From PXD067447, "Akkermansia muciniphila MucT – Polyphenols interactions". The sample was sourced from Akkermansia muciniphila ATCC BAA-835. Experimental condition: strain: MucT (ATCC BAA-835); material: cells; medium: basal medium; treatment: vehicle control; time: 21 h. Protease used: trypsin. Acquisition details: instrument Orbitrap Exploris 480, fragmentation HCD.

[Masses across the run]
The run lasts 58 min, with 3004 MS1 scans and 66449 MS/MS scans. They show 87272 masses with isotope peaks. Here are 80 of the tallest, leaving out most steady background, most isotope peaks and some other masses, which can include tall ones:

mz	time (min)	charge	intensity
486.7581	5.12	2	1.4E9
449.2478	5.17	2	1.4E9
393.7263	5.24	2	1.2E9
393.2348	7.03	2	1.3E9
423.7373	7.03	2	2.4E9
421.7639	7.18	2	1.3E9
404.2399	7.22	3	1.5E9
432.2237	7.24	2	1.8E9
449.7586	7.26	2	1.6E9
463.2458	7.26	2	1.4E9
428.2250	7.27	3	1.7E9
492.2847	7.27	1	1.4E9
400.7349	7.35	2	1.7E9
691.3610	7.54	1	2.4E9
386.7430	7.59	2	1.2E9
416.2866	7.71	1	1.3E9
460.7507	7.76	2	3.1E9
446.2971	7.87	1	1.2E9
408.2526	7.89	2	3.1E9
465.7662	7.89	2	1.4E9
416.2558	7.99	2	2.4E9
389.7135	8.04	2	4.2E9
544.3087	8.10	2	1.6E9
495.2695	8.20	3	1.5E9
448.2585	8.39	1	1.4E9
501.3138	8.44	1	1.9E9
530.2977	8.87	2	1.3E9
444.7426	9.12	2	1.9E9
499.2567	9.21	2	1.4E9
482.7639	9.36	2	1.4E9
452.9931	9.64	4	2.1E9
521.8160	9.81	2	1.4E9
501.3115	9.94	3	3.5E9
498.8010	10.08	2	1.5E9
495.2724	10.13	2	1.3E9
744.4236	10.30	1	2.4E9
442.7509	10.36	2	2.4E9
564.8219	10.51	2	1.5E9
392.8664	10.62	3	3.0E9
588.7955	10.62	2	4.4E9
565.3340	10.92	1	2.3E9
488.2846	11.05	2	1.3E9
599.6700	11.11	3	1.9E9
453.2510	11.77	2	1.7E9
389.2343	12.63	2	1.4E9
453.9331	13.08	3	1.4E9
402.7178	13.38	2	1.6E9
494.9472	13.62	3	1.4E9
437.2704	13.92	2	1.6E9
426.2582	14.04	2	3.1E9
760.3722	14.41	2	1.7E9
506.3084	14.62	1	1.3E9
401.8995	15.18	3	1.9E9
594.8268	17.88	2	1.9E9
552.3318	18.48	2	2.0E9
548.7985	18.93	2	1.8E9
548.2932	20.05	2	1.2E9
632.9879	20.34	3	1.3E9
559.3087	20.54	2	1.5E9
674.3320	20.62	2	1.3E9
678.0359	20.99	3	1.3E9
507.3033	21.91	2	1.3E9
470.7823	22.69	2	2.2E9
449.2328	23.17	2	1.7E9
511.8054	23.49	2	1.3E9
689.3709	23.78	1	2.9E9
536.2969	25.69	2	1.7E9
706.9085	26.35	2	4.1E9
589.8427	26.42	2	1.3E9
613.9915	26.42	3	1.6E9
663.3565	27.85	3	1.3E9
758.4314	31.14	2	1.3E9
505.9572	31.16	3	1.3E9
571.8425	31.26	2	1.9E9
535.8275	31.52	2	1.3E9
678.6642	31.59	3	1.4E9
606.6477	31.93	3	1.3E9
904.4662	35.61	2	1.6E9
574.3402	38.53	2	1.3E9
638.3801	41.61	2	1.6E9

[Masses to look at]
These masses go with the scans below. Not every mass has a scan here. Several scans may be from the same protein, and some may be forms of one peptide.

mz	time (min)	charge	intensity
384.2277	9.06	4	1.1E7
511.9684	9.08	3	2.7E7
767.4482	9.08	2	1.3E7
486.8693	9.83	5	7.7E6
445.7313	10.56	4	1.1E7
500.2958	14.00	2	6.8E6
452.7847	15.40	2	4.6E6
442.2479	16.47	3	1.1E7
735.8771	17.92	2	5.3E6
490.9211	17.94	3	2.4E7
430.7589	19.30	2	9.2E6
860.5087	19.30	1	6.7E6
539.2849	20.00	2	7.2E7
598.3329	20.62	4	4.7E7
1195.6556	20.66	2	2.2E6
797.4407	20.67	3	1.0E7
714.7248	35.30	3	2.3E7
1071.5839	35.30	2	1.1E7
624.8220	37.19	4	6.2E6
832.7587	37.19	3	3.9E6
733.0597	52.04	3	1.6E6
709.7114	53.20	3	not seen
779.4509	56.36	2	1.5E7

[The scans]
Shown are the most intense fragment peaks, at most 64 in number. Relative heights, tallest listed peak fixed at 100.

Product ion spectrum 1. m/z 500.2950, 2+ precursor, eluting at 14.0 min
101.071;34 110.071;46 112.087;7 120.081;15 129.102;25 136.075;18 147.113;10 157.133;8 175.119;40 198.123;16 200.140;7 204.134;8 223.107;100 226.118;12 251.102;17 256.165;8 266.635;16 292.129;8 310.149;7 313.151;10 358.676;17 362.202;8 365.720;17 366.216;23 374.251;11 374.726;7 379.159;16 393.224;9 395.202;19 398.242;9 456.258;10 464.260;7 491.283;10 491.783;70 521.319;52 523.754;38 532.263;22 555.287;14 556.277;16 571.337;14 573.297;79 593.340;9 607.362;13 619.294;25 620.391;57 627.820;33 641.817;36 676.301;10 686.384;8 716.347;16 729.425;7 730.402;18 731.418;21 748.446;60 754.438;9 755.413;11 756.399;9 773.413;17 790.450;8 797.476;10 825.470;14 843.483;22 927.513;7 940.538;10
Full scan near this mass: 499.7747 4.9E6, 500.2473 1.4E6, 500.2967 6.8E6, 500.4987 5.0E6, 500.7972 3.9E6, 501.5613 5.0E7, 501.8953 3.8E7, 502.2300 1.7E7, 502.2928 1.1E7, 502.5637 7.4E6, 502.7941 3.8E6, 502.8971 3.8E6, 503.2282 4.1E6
Proposed peptide: RIHSLFAR (very strong)
Source protein: LL-diaminopimelate aminotransferase (Amuc_1185, B2URC5)
Fragment annotation:
- precursor-NH3(2+), 491.78
- H immonium, 110.07
- y1, 175.12
- y7, 843.48
- y6, 730.40
- F immonium, 120.08
- b7, 825.47
- b5, 607.36
- a7, 797.48
- y3, 393.22
- y5, 593.34
- b6, 754.44
- R-NH3 immonium, 112.09
Likely interfering peptide: SYQVFARK [z=2] - y1 147.11, b2 251.10, y3 374.25, b3 379.16, y4 521.32, y5 620.39, y6 748.45

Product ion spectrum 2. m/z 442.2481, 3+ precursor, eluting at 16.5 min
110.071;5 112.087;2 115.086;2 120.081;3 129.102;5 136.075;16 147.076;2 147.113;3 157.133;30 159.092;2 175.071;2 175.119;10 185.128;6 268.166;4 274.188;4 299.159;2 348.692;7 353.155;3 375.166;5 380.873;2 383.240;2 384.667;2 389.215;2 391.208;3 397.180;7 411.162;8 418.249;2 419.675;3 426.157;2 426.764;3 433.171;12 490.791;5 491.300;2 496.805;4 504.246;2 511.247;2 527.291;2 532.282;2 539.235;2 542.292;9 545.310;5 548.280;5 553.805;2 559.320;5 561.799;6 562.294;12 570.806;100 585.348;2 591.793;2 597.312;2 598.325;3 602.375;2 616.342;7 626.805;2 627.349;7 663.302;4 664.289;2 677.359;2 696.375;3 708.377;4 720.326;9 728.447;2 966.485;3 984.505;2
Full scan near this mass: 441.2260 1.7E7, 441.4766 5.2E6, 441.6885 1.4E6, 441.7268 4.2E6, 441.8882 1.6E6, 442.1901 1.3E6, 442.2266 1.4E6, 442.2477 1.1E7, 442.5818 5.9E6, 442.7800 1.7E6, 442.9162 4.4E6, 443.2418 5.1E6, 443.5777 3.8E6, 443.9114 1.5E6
Proposed peptide: ALGCGAHLSALRR (very strong)
Source protein: tRNA pseudouridine synthase B (truB, B2UQ50)
Fragment annotation:
- y11(2+), 570.81
- a2, 157.13
- y11-NH3(2+), 562.29
- y1, 175.12
- y10(2+), 542.29
- y12(2+), 627.35
- b2, 185.13
- y11-H2O(2+), 561.80
- y9(2+), 490.79
- H immonium, 110.07
- y7(2+), 426.76
- y5-NH3, 585.35
- y11(3+), 380.87
- y7-NH3(2+), 418.25
- R-NH3 immonium, 112.09
- y5, 602.38

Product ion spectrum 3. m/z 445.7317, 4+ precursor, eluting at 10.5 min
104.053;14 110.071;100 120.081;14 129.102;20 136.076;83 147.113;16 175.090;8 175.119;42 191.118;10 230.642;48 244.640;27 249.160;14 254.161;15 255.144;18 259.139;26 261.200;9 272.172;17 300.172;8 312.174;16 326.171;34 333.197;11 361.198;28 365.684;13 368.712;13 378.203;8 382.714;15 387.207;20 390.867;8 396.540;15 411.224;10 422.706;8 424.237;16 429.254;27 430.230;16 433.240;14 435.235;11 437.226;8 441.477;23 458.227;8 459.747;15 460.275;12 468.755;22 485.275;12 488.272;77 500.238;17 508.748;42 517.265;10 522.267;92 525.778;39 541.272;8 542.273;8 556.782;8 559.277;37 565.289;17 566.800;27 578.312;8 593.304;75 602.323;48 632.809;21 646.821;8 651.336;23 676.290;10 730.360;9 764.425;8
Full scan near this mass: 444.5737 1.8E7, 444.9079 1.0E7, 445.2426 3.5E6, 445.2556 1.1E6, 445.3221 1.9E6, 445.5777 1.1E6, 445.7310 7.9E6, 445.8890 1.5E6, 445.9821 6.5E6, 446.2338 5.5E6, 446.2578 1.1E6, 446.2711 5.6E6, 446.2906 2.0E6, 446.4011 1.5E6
Proposed peptide: PRPHYITANHASYPR (very strong)
Source protein: Lipoprotein (CXT95_01735, A0AAX0WNF6)
Fragment annotation:
- H immonium, 110.07
- y4, 522.27
- Y immonium, 136.08
- b4, 488.27
- y5, 593.30
- y1, 175.12
- y9(2+), 508.75
- b9(2+), 525.78
- b5(2+), 326.17
- b4(2+), 244.64
- precursor-NH3(4+), 441.48
- b5, 651.34
- b8(2+), 468.76
- y2-NH3, 255.14
- y9-NH3(2+), 500.24
- y10(2+), 565.29
- y2, 272.17
- b7-H2O(2+), 424.24
- b2, 254.16
- b10(3+), 396.54
- b8-H2O(2+), 459.75
- b6(2+), 382.71
- b7(2+), 433.24
- y6(2+), 365.68
- a4, 460.28
- y3, 435.24
- b9-NH3(2+), 517.27
- y6, 730.36
- y10-NH3(2+), 556.78
- int. YIT, 378.20
- b6, 764.43
- y8(2+), 458.23
- y7(2+), 422.71
- y11(2+), 646.82

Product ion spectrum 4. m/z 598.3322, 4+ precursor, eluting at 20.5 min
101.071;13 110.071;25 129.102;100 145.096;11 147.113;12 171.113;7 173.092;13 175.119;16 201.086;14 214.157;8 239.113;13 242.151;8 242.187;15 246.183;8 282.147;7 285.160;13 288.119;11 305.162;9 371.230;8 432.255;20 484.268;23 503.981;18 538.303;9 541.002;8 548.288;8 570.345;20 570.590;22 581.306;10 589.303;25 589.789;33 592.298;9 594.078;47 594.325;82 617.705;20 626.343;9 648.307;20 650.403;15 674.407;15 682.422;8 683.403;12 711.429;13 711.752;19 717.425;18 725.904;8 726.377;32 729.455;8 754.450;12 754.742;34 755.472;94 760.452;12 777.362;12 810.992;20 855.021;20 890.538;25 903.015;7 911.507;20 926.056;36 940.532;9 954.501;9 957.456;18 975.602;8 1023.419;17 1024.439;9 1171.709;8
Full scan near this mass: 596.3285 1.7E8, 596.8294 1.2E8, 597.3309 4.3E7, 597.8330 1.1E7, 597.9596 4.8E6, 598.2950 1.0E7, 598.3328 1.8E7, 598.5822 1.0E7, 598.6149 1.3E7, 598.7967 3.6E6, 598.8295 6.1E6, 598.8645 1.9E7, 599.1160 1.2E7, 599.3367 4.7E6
Proposed peptide: KGQEIVREPRPVEVFGHGISR (strong)
Source protein: tRNA pseudouridine synthase B (truB, B2UQ50)
Fragment annotation:
- precursor-NH3(4+) isotope, 594.33
- precursor-NH3(4+), 594.08
- y20(3+), 754.74
- H immonium, 110.07
- y13(3+), 484.27
- y4, 432.26
- b16(2+), 911.51
- y1, 175.12
- y5(2+), 285.16
- Q immonium, 101.07
- b8, 940.53
- y6, 626.34
- b5-H2O, 538.30
- y6-NH3(2+), 305.16
- y13(2+), 725.90

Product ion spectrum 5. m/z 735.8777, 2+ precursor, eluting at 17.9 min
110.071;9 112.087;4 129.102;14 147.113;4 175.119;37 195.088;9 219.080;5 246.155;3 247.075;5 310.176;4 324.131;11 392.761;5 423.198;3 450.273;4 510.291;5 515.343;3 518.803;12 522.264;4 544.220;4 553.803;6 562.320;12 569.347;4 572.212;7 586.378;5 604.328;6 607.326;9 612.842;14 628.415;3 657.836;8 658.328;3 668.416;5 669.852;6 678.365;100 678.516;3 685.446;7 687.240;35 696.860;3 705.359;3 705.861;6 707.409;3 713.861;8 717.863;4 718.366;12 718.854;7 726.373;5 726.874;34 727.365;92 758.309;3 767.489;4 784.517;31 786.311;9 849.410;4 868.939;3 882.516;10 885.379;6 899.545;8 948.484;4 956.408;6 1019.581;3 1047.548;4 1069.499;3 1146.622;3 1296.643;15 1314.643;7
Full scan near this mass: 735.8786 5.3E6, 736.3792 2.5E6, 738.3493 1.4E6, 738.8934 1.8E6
Proposed peptide: DMTSHDVVAIARR (very strong)
Source protein: tRNA pseudouridine synthase B (truB, B2UQ50)
Fragment annotation:
- y12(2+), 678.37
- precursor-NH3(2+), 727.37
- y1, 175.12
- b6, 687.24
- precursor-H2O(2+), 726.87
- y7, 784.52
- b12, 1296.64
- y11(2+), 612.84
- y10(2+), 562.32
- y9(2+), 518.80
- y8-NH3, 882.52
- b7, 786.31
- H immonium, 110.07
- y8, 899.55
- b5, 572.21
- y6, 685.45
- y12-NH3(2+), 669.85
- b8, 885.38
- y11-NH3(2+), 604.33
- b9, 956.41
- y10-NH3(2+), 553.80
- a2, 219.08
- y5, 586.38
- b2, 247.08
- y7(2+), 392.76
- y6-NH3, 668.42
- y9-NH3(2+), 510.29
- y7-NH3, 767.49
- y8(2+), 450.27
- y5-NH3, 569.35
- a5, 544.22
- R-NH3 immonium, 112.09
- y4, 515.34
- y9-NH3, 1019.58
- b10, 1069.50
- a7, 758.31

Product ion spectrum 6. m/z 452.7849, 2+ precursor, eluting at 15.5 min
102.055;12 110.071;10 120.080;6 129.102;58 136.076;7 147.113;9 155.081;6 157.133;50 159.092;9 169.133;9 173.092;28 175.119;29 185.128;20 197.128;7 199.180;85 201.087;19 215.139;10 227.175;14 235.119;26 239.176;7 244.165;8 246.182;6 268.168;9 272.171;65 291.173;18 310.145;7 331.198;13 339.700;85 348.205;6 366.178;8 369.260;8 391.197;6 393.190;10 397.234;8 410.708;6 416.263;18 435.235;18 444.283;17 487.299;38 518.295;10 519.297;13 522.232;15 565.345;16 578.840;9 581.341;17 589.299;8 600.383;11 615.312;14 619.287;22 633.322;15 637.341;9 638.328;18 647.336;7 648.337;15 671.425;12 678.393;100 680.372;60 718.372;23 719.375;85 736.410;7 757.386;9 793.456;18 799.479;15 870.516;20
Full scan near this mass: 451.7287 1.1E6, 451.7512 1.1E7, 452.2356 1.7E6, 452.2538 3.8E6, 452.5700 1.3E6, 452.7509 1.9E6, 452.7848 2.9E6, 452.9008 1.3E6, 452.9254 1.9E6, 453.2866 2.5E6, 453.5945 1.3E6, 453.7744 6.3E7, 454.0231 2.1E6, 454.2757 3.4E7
Proposed peptide: LIPHISPK (very strong)
Source protein: Phosphatidate cytidylyltransferase (CXU09_01405, A0AAP8NN21)
Fragment annotation:
- y6, 678.39
- y6(2+), 339.70
- a2, 199.18
- y1-H2O, 129.10
- int. PHIS, 435.24
- y5(2+), 291.17
- y5, 581.34
- y4, 444.28
- b2, 227.18
- y3, 331.20
- H immonium, 110.07
- y1, 147.11
- y2, 244.17
- int. IPH, 348.21
Likely interfering peptide: AEASKAQAIAGIAR [z=3] - y1 175.12, b2 201.09, y4 416.26, y5 487.30, y6 600.38, b8 757.39, y8 799.48, y9 870.52

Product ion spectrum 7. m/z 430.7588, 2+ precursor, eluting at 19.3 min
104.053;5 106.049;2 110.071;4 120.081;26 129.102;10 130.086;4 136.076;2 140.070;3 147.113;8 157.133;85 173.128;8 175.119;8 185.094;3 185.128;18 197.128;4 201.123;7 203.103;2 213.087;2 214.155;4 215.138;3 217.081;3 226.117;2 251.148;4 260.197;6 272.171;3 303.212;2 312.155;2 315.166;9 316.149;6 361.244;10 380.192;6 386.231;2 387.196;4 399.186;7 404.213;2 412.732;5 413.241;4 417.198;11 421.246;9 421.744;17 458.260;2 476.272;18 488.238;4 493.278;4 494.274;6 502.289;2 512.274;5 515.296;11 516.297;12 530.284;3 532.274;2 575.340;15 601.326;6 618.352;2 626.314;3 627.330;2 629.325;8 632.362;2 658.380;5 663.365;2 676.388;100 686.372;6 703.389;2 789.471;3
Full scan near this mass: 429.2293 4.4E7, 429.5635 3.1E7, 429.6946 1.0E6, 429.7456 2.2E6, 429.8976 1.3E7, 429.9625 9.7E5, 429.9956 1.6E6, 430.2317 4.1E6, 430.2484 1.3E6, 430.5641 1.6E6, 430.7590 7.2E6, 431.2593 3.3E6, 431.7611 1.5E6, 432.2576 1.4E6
Proposed peptide: AITVDTLK (very strong)
Source protein: tRNA pseudouridine synthase B (truB, B2UQ50)
Fragment annotation:
- y6, 676.39
- a2, 157.13
- y4, 476.27
- b2, 185.13
- y5, 575.34
- int. TVDT, 417.20
- y3, 361.24
- y1-H2O, 129.10
- y1, 147.11
- int. TV-CO, 173.13
- int. TV, 201.12
- y2, 260.20
- int. TVD, 316.15
- y6-H2O, 658.38
- int. IT-H2O, 197.13
- y1-NH3, 130.09
- int. DT, 217.08
- int. IT, 215.14
- y7, 789.47
- y7-H2O(2+), 386.23
- y4-H2O, 458.26

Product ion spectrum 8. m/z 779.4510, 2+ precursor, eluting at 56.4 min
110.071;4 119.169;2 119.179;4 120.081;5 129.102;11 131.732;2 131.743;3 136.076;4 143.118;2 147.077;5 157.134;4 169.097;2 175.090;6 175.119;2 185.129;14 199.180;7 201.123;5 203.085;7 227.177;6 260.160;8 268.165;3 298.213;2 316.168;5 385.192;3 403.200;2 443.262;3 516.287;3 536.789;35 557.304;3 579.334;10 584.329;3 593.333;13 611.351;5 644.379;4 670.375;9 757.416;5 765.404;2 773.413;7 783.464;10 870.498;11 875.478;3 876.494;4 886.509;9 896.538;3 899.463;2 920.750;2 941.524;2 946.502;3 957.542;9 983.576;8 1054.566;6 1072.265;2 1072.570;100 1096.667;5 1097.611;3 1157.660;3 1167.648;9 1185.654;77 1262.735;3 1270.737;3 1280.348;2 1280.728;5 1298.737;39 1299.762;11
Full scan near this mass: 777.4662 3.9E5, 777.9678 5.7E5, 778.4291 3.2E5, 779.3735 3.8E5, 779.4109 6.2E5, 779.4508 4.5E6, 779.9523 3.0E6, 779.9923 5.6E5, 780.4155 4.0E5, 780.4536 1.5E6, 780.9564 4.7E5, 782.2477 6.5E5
Proposed peptide: AMLSLKELADILIAG (very strong)
Source protein: tRNA pseudouridine synthase B (truB, B2UQ50)
Fragment annotation:
- b10, 1072.57
- b11, 1185.65
- b12, 1298.74
- b10(2+), 536.79
- int. LA, 185.13
- b11(2+), 593.33
- b11-H2O, 1167.65
- b8, 886.51
- b9, 957.54
- y3, 260.16
- int. IL-CO, 199.18
- b2, 203.09
- int. IL, 227.18
- a2, 175.09
- b10-H2O, 1054.57
- y2, 147.08
- b12-H2O, 1280.73
- int. LS, 201.12
- b3, 316.17
- int. LA-CO, 157.13
- b6, 644.38
- b4-H2O, 385.19
- b11-H2O(2+), 584.33
- a12, 1270.74
- a11, 1157.66
- b5, 516.29
- b4, 403.20
- int. LIA, 298.21

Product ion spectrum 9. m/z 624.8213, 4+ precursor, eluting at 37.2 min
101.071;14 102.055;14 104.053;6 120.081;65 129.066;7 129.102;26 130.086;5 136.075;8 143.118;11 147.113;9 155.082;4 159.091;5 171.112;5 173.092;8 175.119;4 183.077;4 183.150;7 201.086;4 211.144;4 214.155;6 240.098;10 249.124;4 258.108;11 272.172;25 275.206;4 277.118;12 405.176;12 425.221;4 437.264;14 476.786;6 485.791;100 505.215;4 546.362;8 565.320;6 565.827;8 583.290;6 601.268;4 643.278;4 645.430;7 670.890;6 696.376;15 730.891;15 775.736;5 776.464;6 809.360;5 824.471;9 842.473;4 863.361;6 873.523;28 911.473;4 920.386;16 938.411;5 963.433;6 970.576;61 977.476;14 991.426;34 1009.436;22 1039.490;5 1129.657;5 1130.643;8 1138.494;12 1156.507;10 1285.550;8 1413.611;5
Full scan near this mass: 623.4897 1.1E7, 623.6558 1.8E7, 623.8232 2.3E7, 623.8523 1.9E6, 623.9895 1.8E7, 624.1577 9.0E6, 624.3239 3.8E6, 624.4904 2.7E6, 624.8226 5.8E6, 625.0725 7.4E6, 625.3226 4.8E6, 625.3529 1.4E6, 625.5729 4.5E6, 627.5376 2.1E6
Proposed peptide: EAFDRFDGAFEQIPPMVSAIKK (very strong)
Source protein: tRNA pseudouridine synthase B (truB, B2UQ50)
Fragment annotation:
- y9(2+), 485.79
- F immonium, 120.08
- y9, 970.58
- b9-H2O, 991.43
- y8, 873.52
- y1-H2O, 129.10
- b9, 1009.44
- b8-H2O, 920.39
- y8(2+), 437.26
- Q immonium, 101.07
- a1, 102.06
- int. FE, 277.12
- int. FEQ, 405.18
- b10-H2O, 1138.49
- int. EQ, 258.11
- b10, 1156.51
- int. EQ-H2O, 240.10
- y1, 147.11
- b11, 1285.55
- a2, 173.09
- y5, 546.36
- int. IP-CO, 183.15
- y6, 645.43
- int. GA, 129.07
- M immonium, 104.05
- y7, 776.46
- b7-H2O, 863.36
- y12(2+), 670.89
- int. PPMVSA, 583.29
- y9-H2O(2+), 476.79
- b12, 1413.61
- y1-NH3, 130.09
- int. IP, 211.14
- y2, 275.21
- b11(2+), 643.28
- b2, 201.09
- b5-H2O, 601.27
- int. FE-CO, 249.12
- int. PPMV, 425.22
- b2-H2O, 183.08

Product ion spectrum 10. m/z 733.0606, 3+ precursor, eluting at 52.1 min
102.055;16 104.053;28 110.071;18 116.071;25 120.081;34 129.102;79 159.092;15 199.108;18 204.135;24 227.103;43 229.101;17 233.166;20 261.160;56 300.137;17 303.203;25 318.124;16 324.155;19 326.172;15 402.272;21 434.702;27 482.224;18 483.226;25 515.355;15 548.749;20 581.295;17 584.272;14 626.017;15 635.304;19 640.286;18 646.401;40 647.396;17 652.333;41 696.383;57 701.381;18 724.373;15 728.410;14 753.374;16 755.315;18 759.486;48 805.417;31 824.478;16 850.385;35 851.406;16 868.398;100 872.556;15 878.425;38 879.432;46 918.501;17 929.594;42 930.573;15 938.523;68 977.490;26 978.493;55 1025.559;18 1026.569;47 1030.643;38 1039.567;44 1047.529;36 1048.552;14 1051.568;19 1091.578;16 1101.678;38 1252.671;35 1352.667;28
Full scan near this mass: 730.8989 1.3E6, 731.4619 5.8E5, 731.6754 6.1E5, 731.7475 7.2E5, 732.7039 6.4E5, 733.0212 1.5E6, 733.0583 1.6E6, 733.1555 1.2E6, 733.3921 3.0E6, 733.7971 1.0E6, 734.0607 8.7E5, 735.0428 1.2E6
Proposed peptide: IGHC(pam)GTLDPMATGLLMLVVGK (moderate)
Source protein: tRNA pseudouridine synthase B (truB, B2UQ50), if the peptide is right
Fragment annotation:
- b8, 868.40
- y1-H2O, 129.10
- y7, 759.49
- y9, 929.59
- y6, 646.40
- y11, 1101.68
- y10, 1030.64
- b8-H2O, 850.39
- M immonium, 104.05
- b8(2+), 434.70
- y3, 303.20
- b9(2+), 483.23
- y2, 204.14
- y4, 402.27
- b10(2+), 548.75
- b4, 482.22
- H immonium, 110.07
- b6, 640.29
- int. PMA, 300.14
- b7, 753.37
- int. LDP, 326.17
- y5, 515.36
- y8, 872.56
- b11(2+), 584.27

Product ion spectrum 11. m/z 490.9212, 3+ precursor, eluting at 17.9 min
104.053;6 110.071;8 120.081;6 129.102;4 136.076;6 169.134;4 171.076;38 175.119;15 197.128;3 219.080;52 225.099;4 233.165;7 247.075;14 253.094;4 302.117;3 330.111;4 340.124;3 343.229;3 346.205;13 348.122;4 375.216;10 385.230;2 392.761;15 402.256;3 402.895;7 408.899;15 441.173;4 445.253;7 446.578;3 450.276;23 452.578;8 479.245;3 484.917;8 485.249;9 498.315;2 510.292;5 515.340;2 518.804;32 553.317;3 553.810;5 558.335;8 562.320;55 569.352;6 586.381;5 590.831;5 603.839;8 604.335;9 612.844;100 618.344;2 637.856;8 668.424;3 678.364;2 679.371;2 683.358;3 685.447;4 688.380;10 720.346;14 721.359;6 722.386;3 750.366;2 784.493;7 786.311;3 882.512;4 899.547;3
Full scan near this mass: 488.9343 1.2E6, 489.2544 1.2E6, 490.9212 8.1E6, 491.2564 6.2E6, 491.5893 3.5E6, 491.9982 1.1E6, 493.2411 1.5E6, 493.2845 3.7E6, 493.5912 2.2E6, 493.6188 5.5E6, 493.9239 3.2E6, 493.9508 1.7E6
Same neutral mass as scan 5, in a different charge state and at about the same time. The peaks in common include that scan's y6, y7(2+), y8, y8(2+), y9(2+), y10(2+), y11(2+) and y12(2+).
Proposed peptide: DMTSHDVVAIARR (very strong)
Source protein: tRNA pseudouridine synthase B (truB, B2UQ50)
Fragment annotation:
- y11(2+), 612.84
- y10(2+), 562.32
- a2, 219.08
- y9(2+), 518.80
- y8(2+), 450.28
- y11(3+), 408.90
- y7(2+), 392.76
- y1, 175.12
- b2, 247.08
- y10(3+), 375.22
- y11-NH3(2+), 604.34
- precursor-NH3(3+), 485.25
- H immonium, 110.07
- precursor-H2O(3+), 484.92
- y11-H2O(2+), 603.84
- y12(3+), 452.58
- M immonium, 104.05
- y5-NH3, 569.35
- y9-NH3(2+), 510.29
- y5, 586.38
- y10-NH3(2+), 553.81
- int. TSHD, 441.17
- y8-NH3, 882.51
- b3, 348.12
- int. SH, 225.10
- b3-H2O, 330.11
- y6, 685.45
- int. HD, 253.09
- y6-NH3, 668.42
- y3, 402.26
- y10-H2O(2+), 553.32
- int. SHD, 340.12
- y8, 899.55
- b7, 786.31
- y6(2+), 343.23
- y4, 515.34
- y4-NH3, 498.32
- y12(2+), 678.36
- y3-NH3, 385.23

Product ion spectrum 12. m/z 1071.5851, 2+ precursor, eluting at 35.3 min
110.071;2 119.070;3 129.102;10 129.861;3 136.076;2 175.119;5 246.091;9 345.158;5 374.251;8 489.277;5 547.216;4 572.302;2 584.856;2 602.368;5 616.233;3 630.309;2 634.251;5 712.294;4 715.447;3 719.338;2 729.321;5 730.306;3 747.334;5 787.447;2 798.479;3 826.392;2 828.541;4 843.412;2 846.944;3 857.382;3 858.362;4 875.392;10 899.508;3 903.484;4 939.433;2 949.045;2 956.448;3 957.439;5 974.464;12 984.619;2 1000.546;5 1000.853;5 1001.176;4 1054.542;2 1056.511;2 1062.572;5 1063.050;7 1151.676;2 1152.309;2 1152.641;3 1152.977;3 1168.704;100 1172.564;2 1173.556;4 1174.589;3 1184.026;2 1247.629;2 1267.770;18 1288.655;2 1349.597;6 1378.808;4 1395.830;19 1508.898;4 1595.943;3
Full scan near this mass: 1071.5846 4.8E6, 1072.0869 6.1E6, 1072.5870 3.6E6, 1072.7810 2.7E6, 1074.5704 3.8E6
Proposed peptide: MNVSDSIQVPSGVLLIDKAR (very strong)
Source protein: tRNA pseudouridine synthase B (truB, B2UQ50)
Fragment annotation:
- y11, 1168.70
- y13, 1395.83
- y12, 1267.77
- b9, 974.46
- b8, 875.39
- b2, 246.09
- y3, 374.25
- b6, 634.25
- precursor-H2O(2+), 1062.57
- b3, 345.16
- y5, 602.37
- b7-H2O, 729.32
- b7, 747.33
- b9-NH3, 957.44
- y4, 489.28
- y1, 175.12
- b8-NH3, 858.36
- y13-NH3, 1378.81
- b5, 547.22
- y6, 715.45
- y15(2+), 798.48
- y15, 1595.94
- b9-H2O, 956.45
- b7-NH3, 730.31
- y17(2+), 899.51
- b6-H2O, 616.23
- b8-H2O, 857.38
- a7, 719.34
- y11-NH3, 1151.68
- y18(2+), 949.05
- y9, 984.62
- y11(2+), 584.86

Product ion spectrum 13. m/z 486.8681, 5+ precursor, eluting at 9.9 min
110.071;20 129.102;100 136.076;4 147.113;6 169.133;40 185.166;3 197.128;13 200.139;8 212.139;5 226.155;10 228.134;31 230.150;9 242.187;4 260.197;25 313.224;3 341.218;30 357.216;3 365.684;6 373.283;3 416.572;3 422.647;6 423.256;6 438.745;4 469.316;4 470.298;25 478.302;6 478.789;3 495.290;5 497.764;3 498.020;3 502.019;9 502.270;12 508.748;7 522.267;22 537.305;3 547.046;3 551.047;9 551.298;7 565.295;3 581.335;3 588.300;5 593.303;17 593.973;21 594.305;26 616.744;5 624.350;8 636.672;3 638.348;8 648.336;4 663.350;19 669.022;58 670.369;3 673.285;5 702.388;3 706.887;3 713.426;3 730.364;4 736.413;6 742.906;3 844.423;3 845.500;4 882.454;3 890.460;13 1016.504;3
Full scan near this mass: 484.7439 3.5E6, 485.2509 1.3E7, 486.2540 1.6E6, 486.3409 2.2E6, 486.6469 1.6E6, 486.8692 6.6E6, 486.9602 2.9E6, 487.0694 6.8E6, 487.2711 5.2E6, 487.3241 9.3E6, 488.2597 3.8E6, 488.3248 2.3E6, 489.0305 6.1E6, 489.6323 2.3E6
Against scan 3, this peptide measures about 650.41 Da heavier. Recurring here: that scan's y4, y5, y6, y6(2+), y9(2+) and y10(2+).
Proposed peptide: TKPVPKPRPHYITANHASYPR (strong)
Source protein: Lipoprotein (CXT95_01735, A0AAX0WNF6)
Fragment annotation:
- y17(3+), 669.02
- y15(3+) isotope, 594.31
- y4, 522.27
- y15(3+), 593.97
- H immonium, 110.07
- y5, 593.30
- y15(2+), 890.46
- b2, 230.15
- y9(2+), 508.75
- y6(2+), 365.68
- b2-H2O, 212.14
- Y immonium, 136.08
- y6, 730.36
- y16(3+), 636.67
- y10(2+), 565.30
- y9, 1016.50
- int. PKPRPH, 713.43

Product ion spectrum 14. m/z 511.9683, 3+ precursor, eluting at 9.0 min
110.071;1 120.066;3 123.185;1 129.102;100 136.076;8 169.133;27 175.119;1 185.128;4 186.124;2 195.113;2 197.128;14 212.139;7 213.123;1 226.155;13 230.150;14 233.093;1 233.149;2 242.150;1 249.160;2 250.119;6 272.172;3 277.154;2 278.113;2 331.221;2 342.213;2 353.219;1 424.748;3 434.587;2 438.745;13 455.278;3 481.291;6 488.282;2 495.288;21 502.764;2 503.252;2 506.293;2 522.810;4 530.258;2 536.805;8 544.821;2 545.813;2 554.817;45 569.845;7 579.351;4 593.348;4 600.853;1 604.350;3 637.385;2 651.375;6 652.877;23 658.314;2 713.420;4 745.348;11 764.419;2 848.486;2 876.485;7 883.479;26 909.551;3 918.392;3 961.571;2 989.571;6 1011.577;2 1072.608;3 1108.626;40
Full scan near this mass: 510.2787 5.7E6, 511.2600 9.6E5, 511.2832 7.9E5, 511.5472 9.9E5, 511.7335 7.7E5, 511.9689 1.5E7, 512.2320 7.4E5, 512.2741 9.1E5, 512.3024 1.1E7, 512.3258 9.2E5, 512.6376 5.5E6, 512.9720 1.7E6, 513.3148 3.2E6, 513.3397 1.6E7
Proposed peptide: TKPVPKPRPHYIT (very strong)
Source protein: Lipoprotein (CXT95_01735, A0AAX0WNF6)
Fragment annotation:
- y9(2+), 554.82
- y9, 1108.63
- y7, 883.48
- y11(2+), 652.88
- b2, 230.15
- Y immonium, 136.08
- b2-H2O, 212.14
- b10(2+), 569.85
- b11(2+), 651.38
- int. PKPRPH, 713.42
- y10(2+), 604.35
- y1, 120.07
- y2, 233.15
- y8, 1011.58
- int. PRPHYI, 764.42
- y9-H2O(2+), 545.81
- y8(2+), 506.29
- b2-NH3, 213.12
- H immonium, 110.07

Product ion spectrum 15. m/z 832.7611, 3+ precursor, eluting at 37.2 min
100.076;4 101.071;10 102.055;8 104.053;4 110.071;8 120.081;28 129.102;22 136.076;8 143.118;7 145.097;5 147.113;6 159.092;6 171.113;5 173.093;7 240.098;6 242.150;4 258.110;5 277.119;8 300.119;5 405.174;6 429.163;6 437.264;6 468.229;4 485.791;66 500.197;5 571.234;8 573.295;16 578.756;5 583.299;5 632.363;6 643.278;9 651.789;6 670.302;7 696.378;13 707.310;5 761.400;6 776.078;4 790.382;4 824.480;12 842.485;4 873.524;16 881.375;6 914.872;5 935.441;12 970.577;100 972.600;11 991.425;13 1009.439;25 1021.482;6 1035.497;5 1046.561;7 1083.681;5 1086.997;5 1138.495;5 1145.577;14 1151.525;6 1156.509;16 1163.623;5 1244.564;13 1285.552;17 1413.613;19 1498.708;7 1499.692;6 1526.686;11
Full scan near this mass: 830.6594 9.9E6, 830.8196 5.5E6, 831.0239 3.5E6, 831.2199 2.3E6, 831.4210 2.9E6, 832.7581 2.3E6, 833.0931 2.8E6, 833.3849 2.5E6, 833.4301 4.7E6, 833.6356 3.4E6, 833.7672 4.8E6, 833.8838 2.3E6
The same neutral mass as scan 9, in a different charge state and at about the same time. Recurring here: scan 9's b11, b11(2+), b12, y1, y8, y8(2+), y9 and y9(2+).
Proposed peptide: EAFDRFDGAFEQIPPMVSAIKK (strong)
Source protein: tRNA pseudouridine synthase B (truB, B2UQ50)
Fragment annotation:
- y9, 970.58
- y9(2+), 485.79
- F immonium, 120.08
- b9, 1009.44
- y1-H2O, 129.10
- b12, 1413.61
- b11, 1285.55
- y8, 873.52
- b10, 1156.51
- b9-H2O, 991.43
- b13, 1526.69
- Q immonium, 101.07
- b11(2+), 643.28
- int. FE, 277.12
- a1, 102.06
- a2, 173.09
- int. FEQ, 405.17
- y8(2+), 437.26
- int. EQ-H2O, 240.10
- y1, 147.11
- b7, 881.38
- b10-H2O, 1138.50
- b12(2+), 707.31
- int. EQ, 258.11
- b10(2+), 578.76
- M immonium, 104.05
- int. QI, 242.15

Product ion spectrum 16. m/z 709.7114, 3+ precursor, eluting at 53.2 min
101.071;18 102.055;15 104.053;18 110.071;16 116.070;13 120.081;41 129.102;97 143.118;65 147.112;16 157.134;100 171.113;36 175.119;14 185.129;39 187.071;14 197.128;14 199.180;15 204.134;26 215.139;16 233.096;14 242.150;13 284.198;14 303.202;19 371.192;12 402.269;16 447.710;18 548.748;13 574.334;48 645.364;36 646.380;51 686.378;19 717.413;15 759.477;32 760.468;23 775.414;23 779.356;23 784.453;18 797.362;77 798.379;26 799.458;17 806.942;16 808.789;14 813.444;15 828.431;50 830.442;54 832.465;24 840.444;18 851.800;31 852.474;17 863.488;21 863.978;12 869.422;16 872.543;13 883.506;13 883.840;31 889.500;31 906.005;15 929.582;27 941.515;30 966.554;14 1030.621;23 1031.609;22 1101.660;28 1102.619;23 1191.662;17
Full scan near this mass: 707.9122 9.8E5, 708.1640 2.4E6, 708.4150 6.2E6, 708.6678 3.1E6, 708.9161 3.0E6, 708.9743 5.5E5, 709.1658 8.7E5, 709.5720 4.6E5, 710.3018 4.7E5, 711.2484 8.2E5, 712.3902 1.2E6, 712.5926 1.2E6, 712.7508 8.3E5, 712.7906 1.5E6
Proposed peptide: IGHCGTLDPMATGLLMLVVGK with an M+1 precursor (very strong)
Source protein: tRNA pseudouridine synthase B (truB, B2UQ50)
Fragment annotation:
- y1-H2O, 129.10
- b8, 797.36
- a2, 143.12
- b2, 171.11
- y7, 759.48
- y11, 1101.66
- y9, 929.58
- y2, 204.13
- b8-H2O, 779.36
- y10, 1030.62
- y3, 303.20
- M immonium, 104.05
- b9(2+), 447.71
- y1, 147.11
- H immonium, 110.07
- y4, 402.27
- int. GLL, 284.20
- b11(2+), 548.75

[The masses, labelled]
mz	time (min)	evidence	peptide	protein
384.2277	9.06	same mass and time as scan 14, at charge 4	TKPVPKPRPHYIT	Lipoprotein (A0AAX0WNF6)
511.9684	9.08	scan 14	TKPVPKPRPHYIT	Lipoprotein (A0AAX0WNF6)
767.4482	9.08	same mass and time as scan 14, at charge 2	TKPVPKPRPHYIT	Lipoprotein (A0AAX0WNF6)
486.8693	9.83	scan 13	TKPVPKPRPHYITANHASYPR	Lipoprotein (A0AAX0WNF6)
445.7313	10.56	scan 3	PRPHYITANHASYPR	Lipoprotein (A0AAX0WNF6)
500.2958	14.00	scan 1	RIHSLFAR	LL-diaminopimelate aminotransferase (B2URC5)
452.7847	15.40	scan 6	LIPHISPK	Phosphatidate cytidylyltransferase (A0AAP8NN21)
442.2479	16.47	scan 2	ALGCGAHLSALRR	truB
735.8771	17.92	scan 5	DMTSHDVVAIARR	truB
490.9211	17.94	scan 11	DMTSHDVVAIARR	truB
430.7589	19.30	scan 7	AITVDTLK	truB
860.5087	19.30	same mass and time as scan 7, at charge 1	AITVDTLK	truB
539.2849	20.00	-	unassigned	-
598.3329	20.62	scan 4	KGQEIVREPRPVEVFGHGISR	truB
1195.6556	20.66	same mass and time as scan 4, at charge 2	KGQEIVREPRPVEVFGHGISR	truB
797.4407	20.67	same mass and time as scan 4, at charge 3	KGQEIVREPRPVEVFGHGISR	truB
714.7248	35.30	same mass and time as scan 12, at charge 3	MNVSDSIQVPSGVLLIDKAR	truB
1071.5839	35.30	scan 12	MNVSDSIQVPSGVLLIDKAR	truB
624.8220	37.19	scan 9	EAFDRFDGAFEQIPPMVSAIKK	truB
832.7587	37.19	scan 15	EAFDRFDGAFEQIPPMVSAIKK	truB
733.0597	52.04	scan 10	IGHC(pam)GTLDPMATGLLMLVVGK (uncertain)	truB, if the peptide is right
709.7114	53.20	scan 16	IGHCGTLDPMATGLLMLVVGK with an M+1 precursor	truB
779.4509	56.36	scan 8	AMLSLKELADILIAG	truB

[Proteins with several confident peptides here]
- Scans 2, 4, 5, 7, 8, 9, 11, 12, 15 and 16: 8 peptides of tRNA pseudouridine synthase B (truB, B2UQ50). These scans cover residues 1-33, 40-60, 110-131, 142-162, 190-202, 213-220 and 230-244 of its 244 residues. Scan 10 may belong here too.
- Scans 3, 13 and 14: 3 peptides of Lipoprotein (CXT95_01735, A0AAX0WNF6). These scans cover residues 53-73 of its 78 residues.